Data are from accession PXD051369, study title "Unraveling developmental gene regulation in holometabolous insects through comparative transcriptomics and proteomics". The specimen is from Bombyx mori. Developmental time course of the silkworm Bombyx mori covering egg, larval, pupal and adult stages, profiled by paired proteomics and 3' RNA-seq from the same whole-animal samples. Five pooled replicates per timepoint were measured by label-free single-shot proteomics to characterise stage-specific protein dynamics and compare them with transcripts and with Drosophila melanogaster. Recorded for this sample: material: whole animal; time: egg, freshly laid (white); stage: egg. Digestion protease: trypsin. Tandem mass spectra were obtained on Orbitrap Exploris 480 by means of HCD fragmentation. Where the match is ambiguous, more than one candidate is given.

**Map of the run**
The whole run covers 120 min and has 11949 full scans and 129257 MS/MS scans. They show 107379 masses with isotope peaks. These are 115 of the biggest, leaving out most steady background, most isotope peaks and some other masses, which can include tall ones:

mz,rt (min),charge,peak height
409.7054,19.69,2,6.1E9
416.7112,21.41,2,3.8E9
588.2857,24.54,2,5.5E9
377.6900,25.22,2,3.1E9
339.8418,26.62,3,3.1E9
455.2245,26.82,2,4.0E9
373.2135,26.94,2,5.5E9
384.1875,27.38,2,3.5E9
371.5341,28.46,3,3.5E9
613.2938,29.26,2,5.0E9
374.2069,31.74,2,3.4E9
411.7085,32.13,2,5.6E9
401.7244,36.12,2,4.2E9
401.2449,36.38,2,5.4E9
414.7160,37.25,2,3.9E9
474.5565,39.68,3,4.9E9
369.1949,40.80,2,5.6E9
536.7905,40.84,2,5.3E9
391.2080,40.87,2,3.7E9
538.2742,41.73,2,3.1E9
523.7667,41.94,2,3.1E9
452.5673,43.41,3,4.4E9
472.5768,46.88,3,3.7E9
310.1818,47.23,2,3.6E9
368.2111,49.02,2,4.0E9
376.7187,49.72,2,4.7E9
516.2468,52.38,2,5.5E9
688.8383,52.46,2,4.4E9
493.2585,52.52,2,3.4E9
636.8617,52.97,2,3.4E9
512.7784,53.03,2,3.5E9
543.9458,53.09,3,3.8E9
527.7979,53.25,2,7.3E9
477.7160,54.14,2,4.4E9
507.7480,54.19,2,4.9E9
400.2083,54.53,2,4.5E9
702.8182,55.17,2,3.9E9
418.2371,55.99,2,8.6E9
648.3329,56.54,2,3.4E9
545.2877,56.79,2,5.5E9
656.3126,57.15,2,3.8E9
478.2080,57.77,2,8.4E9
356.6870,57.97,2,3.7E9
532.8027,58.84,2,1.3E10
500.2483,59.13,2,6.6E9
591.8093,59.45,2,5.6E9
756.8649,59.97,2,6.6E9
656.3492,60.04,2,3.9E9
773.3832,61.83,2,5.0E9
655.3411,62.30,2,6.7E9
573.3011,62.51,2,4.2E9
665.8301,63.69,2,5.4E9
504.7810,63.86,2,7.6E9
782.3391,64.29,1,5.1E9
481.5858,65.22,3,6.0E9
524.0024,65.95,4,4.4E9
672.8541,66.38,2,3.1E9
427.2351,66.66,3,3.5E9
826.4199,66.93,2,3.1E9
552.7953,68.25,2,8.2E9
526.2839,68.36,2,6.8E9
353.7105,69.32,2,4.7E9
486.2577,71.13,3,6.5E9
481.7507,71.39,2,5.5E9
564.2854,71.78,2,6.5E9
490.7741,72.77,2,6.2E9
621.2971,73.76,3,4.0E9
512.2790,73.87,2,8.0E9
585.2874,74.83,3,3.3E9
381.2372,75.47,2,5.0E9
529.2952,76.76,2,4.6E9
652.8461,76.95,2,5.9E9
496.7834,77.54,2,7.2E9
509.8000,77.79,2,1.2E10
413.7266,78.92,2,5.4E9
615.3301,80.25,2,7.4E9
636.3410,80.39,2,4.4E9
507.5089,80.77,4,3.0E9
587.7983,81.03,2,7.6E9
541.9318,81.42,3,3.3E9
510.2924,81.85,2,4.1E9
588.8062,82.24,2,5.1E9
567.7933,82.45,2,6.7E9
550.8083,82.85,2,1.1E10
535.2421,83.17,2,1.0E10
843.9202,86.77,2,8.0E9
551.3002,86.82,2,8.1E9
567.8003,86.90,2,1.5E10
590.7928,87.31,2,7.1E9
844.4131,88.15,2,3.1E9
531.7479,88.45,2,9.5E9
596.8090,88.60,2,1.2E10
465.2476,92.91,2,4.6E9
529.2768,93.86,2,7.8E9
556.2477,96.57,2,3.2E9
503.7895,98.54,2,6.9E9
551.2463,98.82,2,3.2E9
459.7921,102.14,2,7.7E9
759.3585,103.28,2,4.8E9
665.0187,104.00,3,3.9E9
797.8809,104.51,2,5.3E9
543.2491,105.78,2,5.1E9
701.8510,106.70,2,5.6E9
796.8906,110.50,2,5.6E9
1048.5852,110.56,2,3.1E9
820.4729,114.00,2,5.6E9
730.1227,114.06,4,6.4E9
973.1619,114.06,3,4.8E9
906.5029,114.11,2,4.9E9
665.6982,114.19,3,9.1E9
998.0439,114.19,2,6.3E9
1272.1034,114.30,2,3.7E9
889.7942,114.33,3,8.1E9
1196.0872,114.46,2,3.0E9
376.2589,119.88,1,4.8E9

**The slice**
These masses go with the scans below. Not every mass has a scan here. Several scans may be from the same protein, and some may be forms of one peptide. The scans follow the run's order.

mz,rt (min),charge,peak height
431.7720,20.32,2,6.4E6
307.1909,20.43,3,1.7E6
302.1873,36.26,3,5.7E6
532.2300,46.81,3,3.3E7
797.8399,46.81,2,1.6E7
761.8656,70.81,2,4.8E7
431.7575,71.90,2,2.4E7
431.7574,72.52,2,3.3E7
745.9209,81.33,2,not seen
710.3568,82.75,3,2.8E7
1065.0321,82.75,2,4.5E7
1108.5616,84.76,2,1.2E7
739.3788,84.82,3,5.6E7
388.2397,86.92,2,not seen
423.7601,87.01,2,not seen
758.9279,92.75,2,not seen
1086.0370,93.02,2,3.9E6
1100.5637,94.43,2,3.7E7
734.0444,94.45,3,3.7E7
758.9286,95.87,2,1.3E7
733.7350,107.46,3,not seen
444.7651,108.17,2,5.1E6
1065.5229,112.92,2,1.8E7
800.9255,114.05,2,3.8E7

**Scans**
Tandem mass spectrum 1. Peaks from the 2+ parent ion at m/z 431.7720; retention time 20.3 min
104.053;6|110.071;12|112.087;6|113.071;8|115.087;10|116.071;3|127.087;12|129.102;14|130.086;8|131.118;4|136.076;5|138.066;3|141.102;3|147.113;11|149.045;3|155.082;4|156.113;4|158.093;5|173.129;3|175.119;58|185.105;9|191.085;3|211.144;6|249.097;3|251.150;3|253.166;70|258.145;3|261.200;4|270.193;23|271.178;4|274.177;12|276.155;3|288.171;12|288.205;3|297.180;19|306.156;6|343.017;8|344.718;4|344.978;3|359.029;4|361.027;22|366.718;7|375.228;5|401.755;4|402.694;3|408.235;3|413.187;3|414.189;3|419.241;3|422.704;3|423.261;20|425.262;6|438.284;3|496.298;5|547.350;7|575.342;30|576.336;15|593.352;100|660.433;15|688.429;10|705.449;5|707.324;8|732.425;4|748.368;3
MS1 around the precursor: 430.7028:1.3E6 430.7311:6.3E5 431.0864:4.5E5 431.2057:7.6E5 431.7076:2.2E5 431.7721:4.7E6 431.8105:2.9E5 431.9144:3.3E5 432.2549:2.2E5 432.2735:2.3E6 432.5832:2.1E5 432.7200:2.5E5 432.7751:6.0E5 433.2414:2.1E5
Likeliest peptide: LRPAHIR
Confidence: firm
Fragment ions:
175.119,y1 +R
288.205,y2 +I
425.262,y3 +H
496.298,y4 +A
593.352,y5 +P
297.180,y5++
375.228,y6++ +R
270.193,b2 +LR
438.284,b4 +PA
575.342,b5 +H
288.171,b5++
688.429,b6 +I
344.718,b6++
158.093,y1-NH3
271.178,y2-NH3
408.235,y3-NH3
576.336,y5-NH3
732.425,y6-NH3
366.718,y6-NH3++
253.166,b2-NH3
547.350,a5
660.433,a6
423.261,precursor-NH3++
251.150,int HI
306.156,int PAH
419.241,int PAHI
110.071,imm H
112.087,imm R-NH3

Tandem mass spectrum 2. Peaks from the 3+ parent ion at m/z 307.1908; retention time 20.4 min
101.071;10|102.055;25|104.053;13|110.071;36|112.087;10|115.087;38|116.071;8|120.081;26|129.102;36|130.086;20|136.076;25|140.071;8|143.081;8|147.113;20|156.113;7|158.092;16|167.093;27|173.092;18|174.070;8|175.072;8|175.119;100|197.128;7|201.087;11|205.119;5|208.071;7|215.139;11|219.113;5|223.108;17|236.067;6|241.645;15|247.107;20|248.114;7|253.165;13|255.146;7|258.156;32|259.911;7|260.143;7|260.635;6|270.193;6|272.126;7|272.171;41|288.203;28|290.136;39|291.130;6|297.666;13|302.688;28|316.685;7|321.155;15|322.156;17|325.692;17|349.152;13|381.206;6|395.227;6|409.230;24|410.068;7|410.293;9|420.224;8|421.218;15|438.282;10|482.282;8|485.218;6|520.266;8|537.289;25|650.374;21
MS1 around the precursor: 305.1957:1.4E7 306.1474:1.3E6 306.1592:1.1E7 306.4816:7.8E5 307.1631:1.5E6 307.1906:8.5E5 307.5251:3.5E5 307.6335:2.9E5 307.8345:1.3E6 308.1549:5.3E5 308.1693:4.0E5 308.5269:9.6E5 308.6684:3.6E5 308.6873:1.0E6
Relative to scan 1, this peptide measures about 57.02 Da heavier. Shared peaks include scan 1's b2, b4, y1 and y2. Moved by the same mass, divided by the ion's charge: that scan's b5++ to 316.685, y3 to 482.282, y5 to 650.374, y5++ to 325.692.
Likeliest peptide: LRPAH[Carbamidomethyl]IR
Confidence: good
Fragment ions:
175.119,y1 +R
288.203,y2 +I
482.282,y3 +H[Carbamidomethyl]
241.645,y3++
650.374,y5 +PA
325.692,y5++
270.193,b2 +LR
438.282,b4 +PA
316.685,b5++ +H[Carbamidomethyl]
158.092,y1-NH3
395.227,y6-NH3++
253.165,b2-NH3
110.071,imm H
112.087,imm R-NH3

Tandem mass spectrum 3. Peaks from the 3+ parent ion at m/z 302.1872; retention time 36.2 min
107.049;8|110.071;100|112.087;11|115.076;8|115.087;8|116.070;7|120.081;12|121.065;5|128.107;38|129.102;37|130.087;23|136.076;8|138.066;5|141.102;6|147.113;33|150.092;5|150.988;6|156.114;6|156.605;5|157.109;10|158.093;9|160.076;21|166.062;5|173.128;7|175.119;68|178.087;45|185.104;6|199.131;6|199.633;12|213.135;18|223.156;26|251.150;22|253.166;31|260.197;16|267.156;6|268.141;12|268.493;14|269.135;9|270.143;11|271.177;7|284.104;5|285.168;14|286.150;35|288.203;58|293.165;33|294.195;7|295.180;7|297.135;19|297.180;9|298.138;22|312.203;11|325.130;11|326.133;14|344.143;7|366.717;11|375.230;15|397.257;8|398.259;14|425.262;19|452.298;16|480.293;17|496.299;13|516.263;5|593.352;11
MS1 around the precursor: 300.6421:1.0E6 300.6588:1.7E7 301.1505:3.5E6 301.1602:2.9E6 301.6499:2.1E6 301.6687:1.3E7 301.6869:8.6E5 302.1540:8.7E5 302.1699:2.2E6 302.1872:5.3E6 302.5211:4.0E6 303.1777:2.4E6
Compared with scan 1, the neutral mass is about 42.01 Da heavier. The peaks in common include scan 1's y1, y2, y3, y4, y5, y5++ and y6++. Shifted by that mass: that scan's b2 to 312.203, b4 to 480.293.
Likeliest peptide: [Acetyl]-LRPAHIR
Confidence: good
Fragment ions:
175.119,y1 +R
288.203,y2 +I
425.262,y3 +H
213.135,y3++
496.299,y4 +A
593.352,y5 +P
297.180,y5++
375.230,y6++ +R
312.203,b2 +[Acetyl]-LR
156.605,b2++
480.293,b4 +PA
157.109,y1-H2O
158.093,y1-NH3
271.177,y2-NH3
366.717,y6-NH3++
294.195,b2-H2O
295.180,b2-NH3
128.107,a1
452.298,a4
110.071,imm H
112.087,imm R-NH3

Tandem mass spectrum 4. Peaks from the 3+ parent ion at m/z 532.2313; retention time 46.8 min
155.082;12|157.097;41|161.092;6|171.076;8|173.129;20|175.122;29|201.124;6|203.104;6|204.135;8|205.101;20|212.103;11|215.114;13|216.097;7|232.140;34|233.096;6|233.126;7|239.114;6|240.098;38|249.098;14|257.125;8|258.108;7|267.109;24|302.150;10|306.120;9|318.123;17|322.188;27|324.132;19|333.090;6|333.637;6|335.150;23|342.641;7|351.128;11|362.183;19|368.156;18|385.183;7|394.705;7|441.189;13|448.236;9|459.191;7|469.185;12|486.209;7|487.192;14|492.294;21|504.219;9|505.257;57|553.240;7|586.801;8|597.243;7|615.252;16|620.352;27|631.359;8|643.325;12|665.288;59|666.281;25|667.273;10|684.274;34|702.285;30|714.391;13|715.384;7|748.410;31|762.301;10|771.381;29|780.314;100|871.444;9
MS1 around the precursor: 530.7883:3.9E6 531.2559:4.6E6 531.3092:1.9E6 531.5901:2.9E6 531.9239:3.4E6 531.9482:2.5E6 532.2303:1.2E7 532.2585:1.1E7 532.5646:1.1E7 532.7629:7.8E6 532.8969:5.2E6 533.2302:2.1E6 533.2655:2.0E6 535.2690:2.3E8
Likeliest peptide: EHGYQSIDC[Carbamidomethyl]GIC[Carbamidomethyl]R
Confidence: firm
Fragment ions:
175.122,y1 +R
335.150,y2 +C[Carbamidomethyl]
448.236,y3 +I
505.257,y4 +G
665.288,y5 +C[Carbamidomethyl]
780.314,y6 +D
267.109,b2 +EH
324.132,b3 +G
487.192,b4 +Y
615.252,b5 +Q
702.285,b6 +S
318.123,y2-NH3
762.301,y6-H2O
249.098,b2-H2O
306.120,b3-H2O
469.185,b4-H2O
597.243,b5-H2O
684.274,b6-H2O
342.641,b6-H2O++
239.114,a2
173.129,int SI-CO
201.124,int SI
216.097,int QS
486.209,int HGYQ

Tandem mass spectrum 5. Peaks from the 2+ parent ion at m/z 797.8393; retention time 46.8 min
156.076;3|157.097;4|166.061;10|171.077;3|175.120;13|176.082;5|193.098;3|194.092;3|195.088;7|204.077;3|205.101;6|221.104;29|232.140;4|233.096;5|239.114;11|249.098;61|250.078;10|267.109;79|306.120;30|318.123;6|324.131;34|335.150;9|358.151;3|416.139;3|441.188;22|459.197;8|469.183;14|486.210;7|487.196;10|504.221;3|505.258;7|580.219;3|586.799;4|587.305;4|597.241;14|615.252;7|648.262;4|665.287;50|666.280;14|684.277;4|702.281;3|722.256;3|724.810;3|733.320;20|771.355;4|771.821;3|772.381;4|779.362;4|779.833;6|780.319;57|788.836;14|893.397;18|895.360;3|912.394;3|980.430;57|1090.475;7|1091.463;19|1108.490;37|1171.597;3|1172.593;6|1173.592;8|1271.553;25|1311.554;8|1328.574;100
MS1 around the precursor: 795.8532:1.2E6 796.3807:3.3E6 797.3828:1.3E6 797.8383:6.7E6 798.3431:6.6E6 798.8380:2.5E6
Same neutral mass as scan 4, at another charge and at about the same time. Shared peaks include scan 4's b4, b5, b6, y1, y2, y4, y5 and y6.
Likeliest peptide: EHGYQSIDC[Carbamidomethyl]GIC[Carbamidomethyl]R
Confidence: firm
Fragment ions:
175.120,y1 +R
335.150,y2 +C[Carbamidomethyl]
505.258,y4 +GI
665.287,y5 +C[Carbamidomethyl]
780.319,y6 +D
893.397,y7 +I
980.430,y8 +S
1108.490,y9 +Q
1271.553,y10 +Y
1328.574,y11 +G
733.320,y12++ +H
267.109,b2 +EH
324.131,b3 +G
487.196,b4 +Y
615.252,b5 +Q
702.281,b6 +S
318.123,y2-NH3
648.262,y5-NH3
1090.475,y9-H2O
1091.463,y9-NH3
1311.554,y11-NH3
724.810,y12-NH3++
249.098,b2-H2O
306.120,b3-H2O
469.183,b4-H2O
597.241,b5-H2O
684.277,b6-H2O
912.394,b8-H2O
239.114,a2
459.197,a4
788.836,precursor-H2O++
195.088,int HG
358.151,int HGY
486.210,int HGYQ

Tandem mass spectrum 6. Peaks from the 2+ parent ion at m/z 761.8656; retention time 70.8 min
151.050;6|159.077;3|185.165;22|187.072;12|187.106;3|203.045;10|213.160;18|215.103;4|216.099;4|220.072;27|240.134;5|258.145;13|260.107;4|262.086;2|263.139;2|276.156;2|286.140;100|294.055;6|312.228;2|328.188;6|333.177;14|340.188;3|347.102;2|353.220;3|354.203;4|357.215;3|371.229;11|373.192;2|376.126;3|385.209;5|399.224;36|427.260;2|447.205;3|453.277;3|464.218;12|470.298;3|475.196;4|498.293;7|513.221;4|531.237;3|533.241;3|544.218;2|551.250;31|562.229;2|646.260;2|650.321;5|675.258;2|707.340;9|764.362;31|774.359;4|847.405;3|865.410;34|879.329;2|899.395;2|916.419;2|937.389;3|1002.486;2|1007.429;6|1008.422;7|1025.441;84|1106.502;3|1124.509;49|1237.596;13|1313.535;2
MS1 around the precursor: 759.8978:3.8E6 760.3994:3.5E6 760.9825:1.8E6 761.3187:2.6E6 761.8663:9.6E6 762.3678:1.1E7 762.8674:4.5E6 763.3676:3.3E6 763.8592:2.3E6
Likeliest peptide: ADVLVC[Carbamidomethyl]TGGVSMGEK
Confidence: firm
Fragment ions:
276.156,y2 +EK
333.177,y3 +G
464.218,y4 +M
551.250,y5 +S
650.321,y6 +V
707.340,y7 +G
764.362,y8 +G
865.410,y9 +T
1025.441,y10 +C[Carbamidomethyl]
513.221,y10++
1124.509,y11 +V
1237.596,y12 +L
187.072,b2 +AD
286.140,b3 +V
399.224,b4 +L
498.293,b5 +V
533.241,y5-H2O
847.405,y9-H2O
1007.429,y10-H2O
1008.422,y10-NH3
1106.502,y11-H2O
159.077,a2
258.145,a3
371.229,a4
470.298,a5
185.165,int VL-CO
187.106,int VS
213.160,int VL
215.103,int DV
216.099,int TGG
260.107,int VC[Carbamidomethyl]
262.086,int C[Carbamidomethyl]T
312.228,int VLV
328.188,int DVL
373.192,int LVC[Carbamidomethyl]

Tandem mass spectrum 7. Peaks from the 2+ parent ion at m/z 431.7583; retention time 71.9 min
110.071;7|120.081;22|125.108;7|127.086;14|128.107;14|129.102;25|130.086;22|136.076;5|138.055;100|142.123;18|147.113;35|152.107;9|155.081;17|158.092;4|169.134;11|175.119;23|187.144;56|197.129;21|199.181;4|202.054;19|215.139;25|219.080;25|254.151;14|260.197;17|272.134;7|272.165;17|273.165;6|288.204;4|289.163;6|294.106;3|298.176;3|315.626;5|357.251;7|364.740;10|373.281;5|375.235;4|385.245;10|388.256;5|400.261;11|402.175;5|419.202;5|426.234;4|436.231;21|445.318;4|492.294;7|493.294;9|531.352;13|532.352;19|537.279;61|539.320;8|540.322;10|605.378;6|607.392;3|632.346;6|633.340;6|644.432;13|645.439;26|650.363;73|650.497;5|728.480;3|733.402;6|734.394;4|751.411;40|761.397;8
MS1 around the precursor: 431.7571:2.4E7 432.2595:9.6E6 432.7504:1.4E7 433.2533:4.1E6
Likeliest peptide: AM[Oxidation]LSALLK
Confidence: good
Fragment ions:
147.113,y1 +K
260.197,y2 +L
373.281,y3 +L
531.352,y5 +SA
644.432,y6 +L
219.080,b2 +AM[Oxidation]
419.202,b4 +LS
129.102,y1-H2O
130.086,y1-NH3
155.081,b2-CH4SO
426.234,b5-CH4SO
539.320,b6-CH4SO

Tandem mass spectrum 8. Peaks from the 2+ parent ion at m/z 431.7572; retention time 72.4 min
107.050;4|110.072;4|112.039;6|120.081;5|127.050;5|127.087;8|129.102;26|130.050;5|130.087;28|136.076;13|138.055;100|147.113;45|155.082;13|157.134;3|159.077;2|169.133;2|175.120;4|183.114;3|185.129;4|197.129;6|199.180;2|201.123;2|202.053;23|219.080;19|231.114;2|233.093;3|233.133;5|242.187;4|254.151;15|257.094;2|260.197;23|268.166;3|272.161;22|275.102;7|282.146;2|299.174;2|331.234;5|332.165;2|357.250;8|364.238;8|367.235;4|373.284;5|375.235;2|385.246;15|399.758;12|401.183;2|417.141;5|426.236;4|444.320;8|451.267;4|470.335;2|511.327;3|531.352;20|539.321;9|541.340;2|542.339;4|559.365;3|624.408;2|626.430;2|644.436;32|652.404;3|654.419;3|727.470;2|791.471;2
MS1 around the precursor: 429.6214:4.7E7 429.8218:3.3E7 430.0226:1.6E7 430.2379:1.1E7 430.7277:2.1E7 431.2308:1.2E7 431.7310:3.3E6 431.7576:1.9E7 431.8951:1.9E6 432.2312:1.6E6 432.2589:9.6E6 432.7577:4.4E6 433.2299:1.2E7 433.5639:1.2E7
Same precursor as scan 7. Recurring here: that scan's b2, y1, y2, y3, y5 and y6.
Likeliest peptide: AM[Oxidation]LSALLK
Confidence: firm
Fragment ions:
147.113,y1 +K
260.197,y2 +L
373.284,y3 +L
444.320,y4 +A
531.352,y5 +S
644.436,y6 +L
791.471,y7 +M[Oxidation]
219.080,b2 +AM[Oxidation]
332.165,b3 +L
129.102,y1-H2O
130.087,y1-NH3
242.187,y2-H2O
626.430,y6-H2O
727.470,y7-CH4SO
155.082,b2-CH4SO
268.166,b3-CH4SO
401.183,b4-H2O
426.236,b5-CH4SO
539.321,b6-CH4SO
652.404,b7-CH4SO
399.758,precursor-CH4SO++
254.151,int LSA-H2O
272.161,int LSA
385.246,int LSAL

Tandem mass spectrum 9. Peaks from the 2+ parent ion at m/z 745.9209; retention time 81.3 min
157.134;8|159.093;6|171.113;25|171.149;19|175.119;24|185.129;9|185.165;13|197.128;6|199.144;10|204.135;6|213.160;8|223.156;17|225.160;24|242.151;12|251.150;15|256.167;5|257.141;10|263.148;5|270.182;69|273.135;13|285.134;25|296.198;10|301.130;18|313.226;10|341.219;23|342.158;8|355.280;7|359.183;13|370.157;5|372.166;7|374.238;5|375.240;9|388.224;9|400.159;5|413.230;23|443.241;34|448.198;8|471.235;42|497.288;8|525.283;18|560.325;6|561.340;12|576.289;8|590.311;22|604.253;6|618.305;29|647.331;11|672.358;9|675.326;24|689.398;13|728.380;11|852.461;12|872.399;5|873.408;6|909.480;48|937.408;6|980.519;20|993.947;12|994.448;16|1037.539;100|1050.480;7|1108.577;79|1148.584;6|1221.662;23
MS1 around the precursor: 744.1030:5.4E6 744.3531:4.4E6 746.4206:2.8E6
Likeliest peptide: IGVLAGAGYQSVTVR
Confidence: firm
Fragment ions:
175.119,y1 +R
375.240,y3 +TV
561.340,y5 +SV
689.398,y6 +Q
852.461,y7 +Y
909.480,y8 +G
980.519,y9 +A
1037.539,y10 +G
1108.577,y11 +A
1221.662,y12 +L
171.113,b2 +IG
270.182,b3 +V
157.134,int LA-CO
185.129,int LA
185.165,int VL-CO
213.160,int VL
242.151,int LAG
341.219,int GVLA

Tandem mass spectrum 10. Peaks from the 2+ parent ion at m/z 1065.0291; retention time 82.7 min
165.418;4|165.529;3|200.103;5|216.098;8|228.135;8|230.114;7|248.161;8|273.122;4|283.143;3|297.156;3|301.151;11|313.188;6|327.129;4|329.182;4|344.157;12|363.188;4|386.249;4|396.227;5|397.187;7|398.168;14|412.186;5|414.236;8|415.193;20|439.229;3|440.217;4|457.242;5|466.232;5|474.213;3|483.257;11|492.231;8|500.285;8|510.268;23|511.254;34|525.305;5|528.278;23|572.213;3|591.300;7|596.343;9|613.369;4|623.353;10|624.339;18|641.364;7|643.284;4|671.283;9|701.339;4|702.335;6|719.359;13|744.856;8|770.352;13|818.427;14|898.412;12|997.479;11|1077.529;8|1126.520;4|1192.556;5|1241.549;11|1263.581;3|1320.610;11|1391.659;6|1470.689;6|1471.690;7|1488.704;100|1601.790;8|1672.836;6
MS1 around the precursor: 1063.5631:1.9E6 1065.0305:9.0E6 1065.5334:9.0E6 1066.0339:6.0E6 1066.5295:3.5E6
Likeliest peptide: INTGAALPAGADC[Carbamidomethyl]VVQVEDTK
Confidence: firm
Fragment ions:
248.161,y2 +TK
363.188,y3 +D
492.231,y4 +E
591.300,y5 +V
719.359,y6 +Q
818.427,y7 +V
1077.529,y9 +C[Carbamidomethyl]V
1192.556,y10 +D
1263.581,y11 +A
1320.610,y12 +G
1391.659,y13 +A
1488.704,y14 +P
744.856,y14++
1601.790,y15 +L
1672.836,y16 +A
228.135,b2 +IN
329.182,b3 +T
457.242,b5 +GA
528.278,b6 +A
641.364,b7 +L
702.335,y6-NH3
1470.689,y14-H2O
439.229,b5-H2O
440.217,b5-NH3
510.268,b6-H2O
511.254,b6-NH3
623.353,b7-H2O
624.339,b7-NH3
500.285,a6
613.369,a7
200.103,int GAA
216.098,int NT
230.114,int TGA
273.122,int NTG
297.156,int PAGA
301.151,int TGAA
313.188,int GAAL
344.157,int NTGA
412.186,int PAGAD
572.213,int PAGADC[Carbamidomethyl]
1471.690,y14-H2O isotope

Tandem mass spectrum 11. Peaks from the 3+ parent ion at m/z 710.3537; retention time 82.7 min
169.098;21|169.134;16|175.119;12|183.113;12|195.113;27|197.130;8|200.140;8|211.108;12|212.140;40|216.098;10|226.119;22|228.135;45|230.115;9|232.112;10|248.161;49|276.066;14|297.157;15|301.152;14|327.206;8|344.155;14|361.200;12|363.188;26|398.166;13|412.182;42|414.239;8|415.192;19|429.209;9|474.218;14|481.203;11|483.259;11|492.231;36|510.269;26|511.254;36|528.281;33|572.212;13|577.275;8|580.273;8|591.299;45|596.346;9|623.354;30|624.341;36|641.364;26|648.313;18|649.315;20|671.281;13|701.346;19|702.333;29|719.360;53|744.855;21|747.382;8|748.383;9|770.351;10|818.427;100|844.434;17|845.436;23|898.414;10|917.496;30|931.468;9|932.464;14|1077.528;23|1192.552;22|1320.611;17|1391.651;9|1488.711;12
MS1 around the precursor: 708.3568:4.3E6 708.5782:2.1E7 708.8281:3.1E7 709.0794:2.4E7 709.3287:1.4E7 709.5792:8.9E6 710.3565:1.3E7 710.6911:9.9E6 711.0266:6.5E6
The same neutral mass as scan 10, at another charge and at about the same time. Recurring here: scan 10's y6, y7, y9, y10, y12, y13, y14 and y14++.
Likeliest peptide: INTGAALPAGADC[Carbamidomethyl]VVQVEDTK
Confidence: firm
Fragment ions:
248.161,y2 +TK
363.188,y3 +D
492.231,y4 +E
591.299,y5 +V
719.360,y6 +Q
818.427,y7 +V
917.496,y8 +V
1077.528,y9 +C[Carbamidomethyl]
1192.552,y10 +D
1320.611,y12 +GA
1391.651,y13 +A
1488.711,y14 +P
744.855,y14++
228.135,b2 +IN
528.281,b6
641.364,b7 +L
474.218,y4-H2O
701.346,y6-H2O
702.333,y6-NH3
211.108,b2-NH3
510.269,b6-H2O
511.254,b6-NH3
623.354,b7-H2O
624.341,b7-NH3
200.140,a2
169.098,int PA
216.098,int NT
226.119,int PAG
230.115,int TGA
276.066,int DC[Carbamidomethyl]
297.157,int PAGA
301.152,int TGAA
327.206,int VVQ
344.155,int NTGA
412.182,int PAGAD
572.212,int PAGADC[Carbamidomethyl]

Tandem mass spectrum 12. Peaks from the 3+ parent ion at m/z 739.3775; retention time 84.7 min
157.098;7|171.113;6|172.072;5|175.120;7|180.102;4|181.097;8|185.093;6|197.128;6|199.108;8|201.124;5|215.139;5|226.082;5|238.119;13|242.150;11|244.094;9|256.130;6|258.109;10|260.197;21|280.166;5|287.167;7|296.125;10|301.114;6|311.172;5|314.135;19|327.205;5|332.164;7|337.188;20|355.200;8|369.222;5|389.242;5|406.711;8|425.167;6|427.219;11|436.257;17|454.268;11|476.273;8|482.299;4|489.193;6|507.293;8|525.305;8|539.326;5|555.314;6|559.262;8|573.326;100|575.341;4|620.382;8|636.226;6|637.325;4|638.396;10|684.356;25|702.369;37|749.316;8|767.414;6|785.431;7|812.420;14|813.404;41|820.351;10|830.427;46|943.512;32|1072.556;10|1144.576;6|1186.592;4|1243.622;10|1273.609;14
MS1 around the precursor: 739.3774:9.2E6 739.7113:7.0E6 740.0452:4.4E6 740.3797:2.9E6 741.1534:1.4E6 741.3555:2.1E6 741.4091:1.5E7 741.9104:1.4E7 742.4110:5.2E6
Likeliest peptide: VGPTVALM[Oxidation]STGNELQEPSELK
Confidence: firm
Fragment ions:
260.197,y2 +LK
389.242,y3 +E
476.273,y4 +S
573.326,y5 +P
287.167,y5++
702.369,y6 +E
830.427,y7 +Q
943.512,y8 +L
1072.556,y9 +E
1186.592,y10 +N
1243.622,y11 +G
157.098,b2 +VG
355.200,b4 +PT
454.268,b5 +V
525.305,b6 +A
638.396,b7 +L
785.431,b8 +M[Oxidation]
1144.576,b12
1273.609,b13 +E
555.314,y5-H2O
684.356,y6-H2O
812.420,y7-H2O
813.404,y7-NH3
406.711,y7-H2O++
337.188,b4-H2O
436.257,b5-H2O
507.293,b6-H2O
620.382,b7-H2O
767.414,b8-H2O
327.205,a4
171.113,int VA
172.072,int GN
181.097,int PT-H2O
185.093,int PS
199.108,int PT
201.124,int TV
226.082,int NE-H2O
238.119,int GPT-H2O
242.150,int LQ
244.094,int NE
256.130,int GPT
258.109,int QE
296.125,int EPS-H2O
301.114,int GNE
314.135,int EPS
332.164,int ALM[Oxidation]
427.219,int PSEL
482.299,int PTVAL

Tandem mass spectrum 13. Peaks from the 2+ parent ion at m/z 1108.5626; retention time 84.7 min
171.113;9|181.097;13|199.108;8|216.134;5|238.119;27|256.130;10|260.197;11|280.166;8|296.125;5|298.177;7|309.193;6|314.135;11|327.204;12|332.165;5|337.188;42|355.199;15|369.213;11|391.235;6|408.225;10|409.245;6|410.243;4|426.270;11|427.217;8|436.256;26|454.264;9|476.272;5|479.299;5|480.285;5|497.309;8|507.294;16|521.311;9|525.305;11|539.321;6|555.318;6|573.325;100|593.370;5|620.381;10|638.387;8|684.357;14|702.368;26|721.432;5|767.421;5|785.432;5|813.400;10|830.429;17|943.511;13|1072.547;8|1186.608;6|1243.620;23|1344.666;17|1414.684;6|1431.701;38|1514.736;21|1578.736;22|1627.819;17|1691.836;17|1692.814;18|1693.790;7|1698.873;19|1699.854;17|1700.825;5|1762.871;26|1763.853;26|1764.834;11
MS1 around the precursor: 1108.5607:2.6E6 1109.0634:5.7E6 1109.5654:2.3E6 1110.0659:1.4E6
Same neutral mass as scan 12, in a different charge state and at about the same time. Recurring here: that scan's y4, y5, y6, y7, y8, y9, y10 and y11.
Likeliest peptide: VGPTVALM[Oxidation]STGNELQEPSELK
Confidence: firm
Fragment ions:
260.197,y2 +LK
476.272,y4 +SE
573.325,y5 +P
702.368,y6 +E
830.429,y7 +Q
943.511,y8 +L
1072.547,y9 +E
1186.608,y10 +N
1243.620,y11 +G
1344.666,y12 +T
1431.701,y13 +S
1578.736,y14 +M[Oxidation]
1762.871,y16 +AL
355.199,b4
454.264,b5 +V
525.305,b6 +A
638.387,b7 +L
785.432,b8 +M[Oxidation]
555.318,y5-H2O
684.357,y6-H2O
813.400,y7-NH3
1414.684,y13-NH3
1514.736,y14-CH4SO
1627.819,y15-CH4SO
337.188,b4-H2O
436.256,b5-H2O
507.294,b6-H2O
620.381,b7-H2O
767.421,b8-H2O
327.204,a4
426.270,a5
497.309,a6
171.113,int VA
181.097,int PT-H2O
199.108,int PT
238.119,int GPT-H2O
256.130,int GPT
280.166,int PTV-H2O
296.125,int EPS-H2O
298.177,int PTV
314.135,int EPS
332.165,int ALM[Oxidation]
369.213,int PTVA
427.217,int PSEL

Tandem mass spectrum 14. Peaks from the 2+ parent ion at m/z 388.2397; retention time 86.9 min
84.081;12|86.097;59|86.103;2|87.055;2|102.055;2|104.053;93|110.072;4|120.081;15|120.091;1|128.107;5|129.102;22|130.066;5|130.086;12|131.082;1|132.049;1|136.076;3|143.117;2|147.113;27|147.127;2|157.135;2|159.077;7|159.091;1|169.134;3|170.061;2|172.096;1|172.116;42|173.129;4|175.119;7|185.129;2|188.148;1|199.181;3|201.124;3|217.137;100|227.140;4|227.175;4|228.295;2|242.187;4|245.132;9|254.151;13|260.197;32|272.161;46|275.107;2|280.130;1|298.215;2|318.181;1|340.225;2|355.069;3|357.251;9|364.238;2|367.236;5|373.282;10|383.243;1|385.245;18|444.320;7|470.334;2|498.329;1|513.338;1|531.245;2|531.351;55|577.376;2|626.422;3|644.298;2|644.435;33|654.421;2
Relative to scan 8, the neutral mass is about 87.03 Da lighter. The peaks in common include scan 8's y1, y2, y3, y4, y5 and y6. Shifted by that mass: that scan's b3 to 245.132 (b2 here).
Likeliest peptide: MLSALLK
Confidence: firm
Fragment ions:
147.113,y1 +K
260.197,y2 +L
373.282,y3 +L
444.320,y4 +A
531.351,y5 +S
644.435,y6 +L
245.132,b2 +ML
129.102,y1-H2O
130.086,y1-NH3
242.187,y2-H2O
513.338,y5-H2O
626.422,y6-H2O
217.137,a2
131.082,int SA-CO
157.135,int AL-CO
159.077,int SA
173.129,int LS-CO
185.129,int AL
199.181,int LL-CO
201.124,int LS
227.175,int LL
254.151,int LSA-H2O
272.161,int LSA
298.215,int ALL
385.245,int LSAL
84.081,imm K-NH3
86.097,imm L/I
104.053,imm M

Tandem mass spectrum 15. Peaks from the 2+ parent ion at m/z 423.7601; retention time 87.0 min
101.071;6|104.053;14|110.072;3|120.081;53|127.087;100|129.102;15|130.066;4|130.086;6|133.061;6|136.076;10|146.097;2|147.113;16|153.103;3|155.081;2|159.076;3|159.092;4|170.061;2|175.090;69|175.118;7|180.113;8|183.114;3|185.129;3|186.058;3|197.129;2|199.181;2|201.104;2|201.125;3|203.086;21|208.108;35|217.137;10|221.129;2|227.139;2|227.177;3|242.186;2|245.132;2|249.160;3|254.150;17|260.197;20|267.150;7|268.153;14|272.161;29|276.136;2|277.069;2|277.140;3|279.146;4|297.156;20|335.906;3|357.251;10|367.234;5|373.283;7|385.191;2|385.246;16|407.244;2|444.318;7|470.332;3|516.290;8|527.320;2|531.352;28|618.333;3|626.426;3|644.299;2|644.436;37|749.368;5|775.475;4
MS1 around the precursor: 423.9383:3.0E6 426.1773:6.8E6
Against scan 8, the neutral mass is about 15.99 Da lighter. The peaks in common include that scan's y1, y2, y3, y4, y5 and y6. Shifted by that mass: scan 8's b2 to 203.086, y7 to 775.475.
Likeliest peptide: AMLSALLK
Confidence: firm
Fragment ions:
147.113,y1 +K
260.197,y2 +L
373.283,y3 +L
444.318,y4 +A
531.352,y5 +S
644.436,y6 +L
775.475,y7 +M
203.086,b2 +AM
129.102,y1-H2O
130.086,y1-NH3
242.186,y2-H2O
626.426,y6-H2O
385.191,b4-H2O
175.090,a2
254.150,int LSA-H2O
272.161,int LSA
385.246,int LSAL
104.053,imm M

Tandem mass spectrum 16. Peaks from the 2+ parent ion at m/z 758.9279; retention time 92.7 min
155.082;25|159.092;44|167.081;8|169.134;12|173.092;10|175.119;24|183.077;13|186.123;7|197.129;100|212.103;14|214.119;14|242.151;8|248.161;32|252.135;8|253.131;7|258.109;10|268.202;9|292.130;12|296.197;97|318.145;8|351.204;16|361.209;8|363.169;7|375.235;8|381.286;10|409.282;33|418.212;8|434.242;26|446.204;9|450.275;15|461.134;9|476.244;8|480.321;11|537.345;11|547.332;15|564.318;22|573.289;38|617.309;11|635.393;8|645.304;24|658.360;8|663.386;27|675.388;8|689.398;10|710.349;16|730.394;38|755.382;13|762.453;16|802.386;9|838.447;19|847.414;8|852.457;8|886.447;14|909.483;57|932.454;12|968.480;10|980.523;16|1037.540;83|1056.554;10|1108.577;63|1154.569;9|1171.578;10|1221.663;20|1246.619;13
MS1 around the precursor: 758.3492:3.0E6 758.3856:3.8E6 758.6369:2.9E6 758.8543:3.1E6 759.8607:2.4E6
Against scan 9, the neutral mass is about 26.01 Da heavier. Shared peaks include that scan's y3, y6, y7, y8, y9, y10, y11 and y12. Moved by the same mass: that scan's b2 to 197.129, b3 to 296.197.
Likeliest peptide: [Delta:H(2)C(2)]-IGVLAGAGYQSVTVR
Confidence: good
Fragment ions:
175.119,y1 +R
375.235,y3 +TV
689.398,y6 +QSV
852.457,y7 +Y
909.483,y8 +G
980.523,y9 +A
1037.540,y10 +G
1108.577,y11 +A
1221.663,y12 +L
197.129,b2 +[Delta:H(2)C(2)]-IG
296.197,b3 +V
409.282,b4 +L
480.321,b5 +A
537.345,b6 +G
169.134,a2
268.202,a3
381.286,a4
242.151,int LAG
292.130,int YQ

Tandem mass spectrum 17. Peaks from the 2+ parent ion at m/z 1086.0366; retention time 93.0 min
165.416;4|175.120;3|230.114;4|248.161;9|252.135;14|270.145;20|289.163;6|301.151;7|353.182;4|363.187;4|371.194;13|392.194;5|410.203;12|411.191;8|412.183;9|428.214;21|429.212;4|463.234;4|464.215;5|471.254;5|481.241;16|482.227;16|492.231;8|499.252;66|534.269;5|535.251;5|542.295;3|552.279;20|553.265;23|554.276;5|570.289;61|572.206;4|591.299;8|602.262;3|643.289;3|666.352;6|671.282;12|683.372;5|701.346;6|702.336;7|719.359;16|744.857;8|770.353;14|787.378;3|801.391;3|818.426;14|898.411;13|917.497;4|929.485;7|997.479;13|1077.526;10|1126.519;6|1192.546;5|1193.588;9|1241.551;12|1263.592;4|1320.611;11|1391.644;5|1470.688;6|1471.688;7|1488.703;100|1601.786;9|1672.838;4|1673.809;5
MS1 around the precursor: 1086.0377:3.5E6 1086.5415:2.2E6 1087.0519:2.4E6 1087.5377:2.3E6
Against scan 10, this peptide measures about 42.01 Da heavier. The peaks in common include that scan's y10, y11, y12, y13, y14, y14++, y15 and y16. Shifted by that mass: that scan's b2 to 270.145, b3 to 371.194, b5 to 499.252, b6 to 570.289, b7 to 683.372.
Likeliest peptide: [Acetyl]-INTGAALPAGADC[Carbamidomethyl]VVQVEDTK
Confidence: tentative
Fragment ions:
248.161,y2 +TK
363.187,y3 +D
492.231,y4 +E
591.299,y5 +V
719.359,y6 +Q
818.426,y7 +V
917.497,y8 +V
1077.526,y9 +C[Carbamidomethyl]
1192.546,y10 +D
1263.592,y11 +A
1320.611,y12 +G
1391.644,y13 +A
1488.703,y14 +P
744.857,y14++
1601.786,y15 +L
801.391,y15++
1672.838,y16 +A
270.145,b2 +[Acetyl]-IN
371.194,b3 +T
428.214,b4 +G
499.252,b5 +A
570.289,b6 +A
683.372,b7 +L
701.346,y6-H2O
702.336,y6-NH3
1470.688,y14-H2O
1471.688,y14-NH3
252.135,b2-H2O
353.182,b3-H2O
410.203,b4-H2O
411.191,b4-NH3
481.241,b5-H2O
482.227,b5-NH3
552.279,b6-H2O
553.265,b6-NH3
666.352,b7-NH3
471.254,a5
542.295,a6
230.114,int TGA
301.151,int TGAA
412.183,int PAGAD

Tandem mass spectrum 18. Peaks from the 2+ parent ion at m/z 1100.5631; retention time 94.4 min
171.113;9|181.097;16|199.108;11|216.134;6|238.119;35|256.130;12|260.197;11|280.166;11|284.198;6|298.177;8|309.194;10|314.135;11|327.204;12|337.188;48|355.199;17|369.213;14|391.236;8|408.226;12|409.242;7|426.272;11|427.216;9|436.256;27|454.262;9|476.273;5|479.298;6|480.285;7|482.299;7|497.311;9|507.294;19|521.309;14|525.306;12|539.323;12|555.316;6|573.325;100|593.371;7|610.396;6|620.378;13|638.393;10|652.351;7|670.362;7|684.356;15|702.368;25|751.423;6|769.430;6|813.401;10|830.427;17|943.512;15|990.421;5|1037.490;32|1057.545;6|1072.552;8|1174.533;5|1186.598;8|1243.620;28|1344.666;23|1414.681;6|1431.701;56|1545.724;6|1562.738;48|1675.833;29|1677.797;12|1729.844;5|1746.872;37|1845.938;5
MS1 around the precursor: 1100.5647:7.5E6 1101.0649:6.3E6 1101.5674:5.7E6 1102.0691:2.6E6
Relative to scan 13, the neutral mass is about 16.00 Da lighter. Recurring here: that scan's y6, y7, y8, y9, y10, y11, y12 and y13. Moved by the same mass: scan 13's b8 to 769.430, y14 to 1562.738, y16 to 1746.872.
Likeliest peptide: VGPTVALMSTGNELQEPSELK
Confidence: firm
Fragment ions:
260.197,y2 +LK
476.273,y4 +SE
573.325,y5 +P
702.368,y6 +E
830.427,y7 +Q
943.512,y8 +L
1072.552,y9 +E
1186.598,y10 +N
1243.620,y11 +G
1344.666,y12 +T
1431.701,y13 +S
1562.738,y14 +M
1675.833,y15 +L
1746.872,y16 +A
1845.938,y17 +V
355.199,b4
525.306,b6 +VA
638.393,b7 +L
769.430,b8 +M
555.316,y5-H2O
684.356,y6-H2O
813.401,y7-NH3
1414.681,y13-NH3
1545.724,y14-NH3
1729.844,y16-NH3
337.188,b4-H2O
436.256,b5-H2O
507.294,b6-H2O
620.378,b7-H2O
751.423,b8-H2O
327.204,a4
497.311,a6
610.396,a7
171.113,int VA
181.097,int PT-H2O
199.108,int PT
238.119,int GPT-H2O
256.130,int GPT
280.166,int PTV-H2O
284.198,int VAL
298.177,int PTV
314.135,int EPS
369.213,int PTVA
482.299,int PTVAL

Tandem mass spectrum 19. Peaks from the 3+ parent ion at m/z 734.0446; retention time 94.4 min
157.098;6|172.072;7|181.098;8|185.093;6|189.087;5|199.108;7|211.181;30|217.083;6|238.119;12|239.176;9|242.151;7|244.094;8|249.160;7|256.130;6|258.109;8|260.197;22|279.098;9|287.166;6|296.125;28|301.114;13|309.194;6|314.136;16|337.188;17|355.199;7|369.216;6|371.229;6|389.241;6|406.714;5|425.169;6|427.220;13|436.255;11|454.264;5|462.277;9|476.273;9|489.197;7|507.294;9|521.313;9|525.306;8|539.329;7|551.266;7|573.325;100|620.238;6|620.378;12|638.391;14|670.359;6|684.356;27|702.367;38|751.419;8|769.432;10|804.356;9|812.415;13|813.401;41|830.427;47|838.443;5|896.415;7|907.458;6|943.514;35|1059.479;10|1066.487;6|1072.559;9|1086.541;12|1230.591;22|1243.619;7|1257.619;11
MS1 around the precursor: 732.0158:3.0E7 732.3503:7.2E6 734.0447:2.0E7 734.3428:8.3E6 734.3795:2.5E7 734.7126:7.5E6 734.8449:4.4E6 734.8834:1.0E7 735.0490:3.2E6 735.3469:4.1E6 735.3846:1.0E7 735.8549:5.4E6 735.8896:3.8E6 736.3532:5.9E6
Same neutral mass as scan 18, in a different charge state and at about the same time. The peaks in common include scan 18's y2, y4, y5, y6, y7, y8, y9 and y11.
Likeliest peptide: VGPTVALMSTGNELQEPSELK
Confidence: firm
Fragment ions:
260.197,y2 +LK
389.241,y3 +E
476.273,y4 +S
573.325,y5 +P
287.166,y5++
702.367,y6 +E
830.427,y7 +Q
943.514,y8 +L
1072.559,y9 +E
1243.619,y11 +GN
157.098,b2 +VG
355.199,b4 +PT
454.264,b5 +V
525.306,b6 +A
638.391,b7 +L
769.432,b8 +M
1257.619,b13
371.229,y3-H2O
684.356,y6-H2O
812.415,y7-H2O
813.401,y7-NH3
406.714,y7-H2O++
337.188,b4-H2O
436.255,b5-H2O
507.294,b6-H2O
620.378,b7-H2O
751.419,b8-H2O
838.443,b9-H2O
172.072,int GN
181.098,int PT-H2O
185.093,int PS
189.087,int ST
199.108,int PT
217.083,int SE
238.119,int GPT-H2O
242.151,int LQ
244.094,int NE
256.130,int GPT
258.109,int QE
296.125,int EPS-H2O
301.114,int GNE
314.136,int EPS
369.216,int PTVA
427.220,int PSEL

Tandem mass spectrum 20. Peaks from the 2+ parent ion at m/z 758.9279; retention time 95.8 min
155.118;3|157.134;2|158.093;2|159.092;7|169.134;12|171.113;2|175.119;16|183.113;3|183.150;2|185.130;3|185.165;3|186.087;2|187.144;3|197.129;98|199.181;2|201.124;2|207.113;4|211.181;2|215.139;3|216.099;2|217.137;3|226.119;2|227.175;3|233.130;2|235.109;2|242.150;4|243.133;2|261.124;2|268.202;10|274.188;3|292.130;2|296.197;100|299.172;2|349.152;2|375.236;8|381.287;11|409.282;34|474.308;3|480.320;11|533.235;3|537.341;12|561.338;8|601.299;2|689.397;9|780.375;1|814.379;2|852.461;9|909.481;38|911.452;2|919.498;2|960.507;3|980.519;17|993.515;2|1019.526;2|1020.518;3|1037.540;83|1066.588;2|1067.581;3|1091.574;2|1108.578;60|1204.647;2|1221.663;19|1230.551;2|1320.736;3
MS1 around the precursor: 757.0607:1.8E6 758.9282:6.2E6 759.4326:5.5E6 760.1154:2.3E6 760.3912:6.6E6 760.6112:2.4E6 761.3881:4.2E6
The same precursor as scan 16, but 3 min later. The peaks in common include scan 16's y3, y6, y7, y8, y9, y10, y11 and y12.
Likeliest peptide: [Delta:H(2)C(2)]-IGVLAGAGYQSVTVR
Confidence: good
Fragment ions:
175.119,y1 +R
274.188,y2 +V
375.236,y3 +T
474.308,y4 +V
561.338,y5 +S
689.397,y6 +Q
852.461,y7 +Y
909.481,y8 +G
980.519,y9 +A
1037.540,y10 +G
1108.578,y11 +A
1221.663,y12 +L
1320.736,y13 +V
197.129,b2 +[Delta:H(2)C(2)]-IG
296.197,b3 +V
409.282,b4 +L
480.320,b5 +A
537.341,b6 +G
158.093,y1-NH3
1019.526,y10-H2O
1020.518,y10-NH3
169.134,a2
268.202,a3
381.287,a4
157.134,int LA-CO
183.113,int VT-H2O
185.130,int LA
186.087,int GAG
201.124,int VT
216.099,int QS
242.150,int LAG
292.130,int YQ
349.152,int GYQ

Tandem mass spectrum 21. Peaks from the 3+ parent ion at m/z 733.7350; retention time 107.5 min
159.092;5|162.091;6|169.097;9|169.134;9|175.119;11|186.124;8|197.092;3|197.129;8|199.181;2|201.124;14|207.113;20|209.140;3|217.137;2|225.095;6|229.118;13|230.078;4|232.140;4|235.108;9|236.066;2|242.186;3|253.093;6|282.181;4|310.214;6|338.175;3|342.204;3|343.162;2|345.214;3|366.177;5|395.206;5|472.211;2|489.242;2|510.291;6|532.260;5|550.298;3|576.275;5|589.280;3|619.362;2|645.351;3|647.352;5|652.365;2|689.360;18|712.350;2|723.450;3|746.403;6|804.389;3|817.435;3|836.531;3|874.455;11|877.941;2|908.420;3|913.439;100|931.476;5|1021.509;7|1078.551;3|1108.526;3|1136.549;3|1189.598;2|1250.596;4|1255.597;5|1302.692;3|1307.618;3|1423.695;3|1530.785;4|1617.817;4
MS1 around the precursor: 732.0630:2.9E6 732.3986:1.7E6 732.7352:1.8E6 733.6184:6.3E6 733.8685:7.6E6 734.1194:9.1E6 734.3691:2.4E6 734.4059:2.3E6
Likeliest peptide: unknown

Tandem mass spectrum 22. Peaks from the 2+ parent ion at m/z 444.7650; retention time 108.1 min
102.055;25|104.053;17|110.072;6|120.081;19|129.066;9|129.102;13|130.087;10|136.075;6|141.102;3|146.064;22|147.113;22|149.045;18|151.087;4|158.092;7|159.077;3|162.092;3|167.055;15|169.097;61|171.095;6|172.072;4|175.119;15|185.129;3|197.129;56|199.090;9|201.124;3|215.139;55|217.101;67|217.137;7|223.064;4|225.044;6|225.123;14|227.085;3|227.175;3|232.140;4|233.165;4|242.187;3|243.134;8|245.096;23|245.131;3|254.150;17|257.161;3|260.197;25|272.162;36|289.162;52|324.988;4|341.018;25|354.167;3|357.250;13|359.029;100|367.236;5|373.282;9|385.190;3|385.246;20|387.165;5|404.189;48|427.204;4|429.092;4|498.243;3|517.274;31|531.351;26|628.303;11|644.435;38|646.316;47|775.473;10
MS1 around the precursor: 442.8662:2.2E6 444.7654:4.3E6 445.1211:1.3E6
Relative to scan 7, the neutral mass is about 26.01 Da heavier. The peaks in common include that scan's y1, y2, y3, y5 and y6. Shifted by that mass: that scan's b2 to 245.096.
Likeliest peptide: [Delta:H(2)C(2)]-AM[Oxidation]LSALLK
Confidence: good
Fragment ions:
147.113,y1 +K
260.197,y2 +L
373.282,y3 +L
531.351,y5 +SA
644.435,y6 +L
245.096,b2 +[Delta:H(2)C(2)]-AM[Oxidation]
129.102,y1-H2O
130.087,y1-NH3
242.187,y2-H2O
227.085,b2-H2O
427.204,b4-H2O
498.243,b5-H2O
217.101,a2
254.150,int LSA-H2O
272.162,int LSA
385.246,int LSAL
104.053,imm M

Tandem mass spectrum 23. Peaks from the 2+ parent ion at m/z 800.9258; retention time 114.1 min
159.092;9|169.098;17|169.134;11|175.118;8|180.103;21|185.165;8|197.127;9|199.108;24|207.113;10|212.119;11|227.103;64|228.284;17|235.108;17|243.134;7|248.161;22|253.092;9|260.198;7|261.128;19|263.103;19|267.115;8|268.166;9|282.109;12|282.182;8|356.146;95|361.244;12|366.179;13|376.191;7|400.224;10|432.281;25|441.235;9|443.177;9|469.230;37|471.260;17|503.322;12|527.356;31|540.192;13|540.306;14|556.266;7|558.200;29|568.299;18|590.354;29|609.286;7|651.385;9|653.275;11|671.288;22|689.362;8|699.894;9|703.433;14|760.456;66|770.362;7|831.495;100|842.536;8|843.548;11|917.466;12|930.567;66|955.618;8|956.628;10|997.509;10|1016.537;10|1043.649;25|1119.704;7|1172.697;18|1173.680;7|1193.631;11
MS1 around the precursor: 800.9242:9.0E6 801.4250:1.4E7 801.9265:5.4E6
Likeliest peptide: DSPEELVAGISAALTK
Confidence: firm
Fragment ions:
248.161,y2 +TK
361.244,y3 +L
432.281,y4 +A
503.322,y5 +A
590.354,y6 +S
703.433,y7 +I
760.456,y8 +G
831.495,y9 +A
930.567,y10 +V
1043.649,y11 +L
1172.697,y12 +E
699.894,y14++ +PE
558.200,b5
671.288,b6 +L
770.362,b7 +V
282.109,b3-H2O
540.192,b5-H2O
653.275,b6-H2O
199.108,int PE-CO
227.103,int PE
243.134,int EL
356.146,int PEE
443.177,int SPEE
469.230,int PEEL
568.299,int PEELV

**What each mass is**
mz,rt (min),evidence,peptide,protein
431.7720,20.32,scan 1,LRPAHIR,BmGphn
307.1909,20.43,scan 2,LRPAH[Carbamidomethyl]IR,BmGphn
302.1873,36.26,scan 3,[Acetyl]-LRPAHIR,BmGphn
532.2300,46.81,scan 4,EHGYQSIDC[Carbamidomethyl]GIC[Carbamidomethyl]R,BmGphn
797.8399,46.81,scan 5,EHGYQSIDC[Carbamidomethyl]GIC[Carbamidomethyl]R,BmGphn
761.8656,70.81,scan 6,ADVLVC[Carbamidomethyl]TGGVSMGEK,BmGphn
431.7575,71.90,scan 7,AM[Oxidation]LSALLK,BmGphn
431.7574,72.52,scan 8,AM[Oxidation]LSALLK,BmGphn
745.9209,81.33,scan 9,IGVLAGAGYQSVTVR,BmGphn
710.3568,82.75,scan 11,INTGAALPAGADC[Carbamidomethyl]VVQVEDTK,BmGphn
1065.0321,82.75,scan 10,INTGAALPAGADC[Carbamidomethyl]VVQVEDTK,BmGphn
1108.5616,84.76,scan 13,VGPTVALM[Oxidation]STGNELQEPSELK,BmGphn
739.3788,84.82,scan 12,VGPTVALM[Oxidation]STGNELQEPSELK,BmGphn
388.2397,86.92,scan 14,MLSALLK,BmGphn
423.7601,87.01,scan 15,AMLSALLK,BmGphn
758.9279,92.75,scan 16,[Delta:H(2)C(2)]-IGVLAGAGYQSVTVR,BmGphn
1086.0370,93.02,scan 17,[Acetyl]-INTGAALPAGADC[Carbamidomethyl]VVQVEDTK (uncertain),"BmGphn, if the peptide is right"
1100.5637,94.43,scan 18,VGPTVALMSTGNELQEPSELK,BmGphn
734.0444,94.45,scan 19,VGPTVALMSTGNELQEPSELK,BmGphn
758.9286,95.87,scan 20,[Delta:H(2)C(2)]-IGVLAGAGYQSVTVR,BmGphn
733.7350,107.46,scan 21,unknown,-
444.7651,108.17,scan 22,[Delta:H(2)C(2)]-AM[Oxidation]LSALLK,BmGphn
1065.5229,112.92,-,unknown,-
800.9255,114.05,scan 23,DSPEELVAGISAALTK,BmGphn

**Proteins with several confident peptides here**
- Scans 1, 2, 3, 4, 5, 6, 7, 8, 9, 10, 11, 12, 13, 14, 15, 16, 18, 19, 20, 22 and 23: 9 peptides of Gephyrin (BmGphn, A0A2Z6BY24). These scans cover residues 286-306, 357-399 and 404-455 of its 616 residues. Scan 17 may belong here too.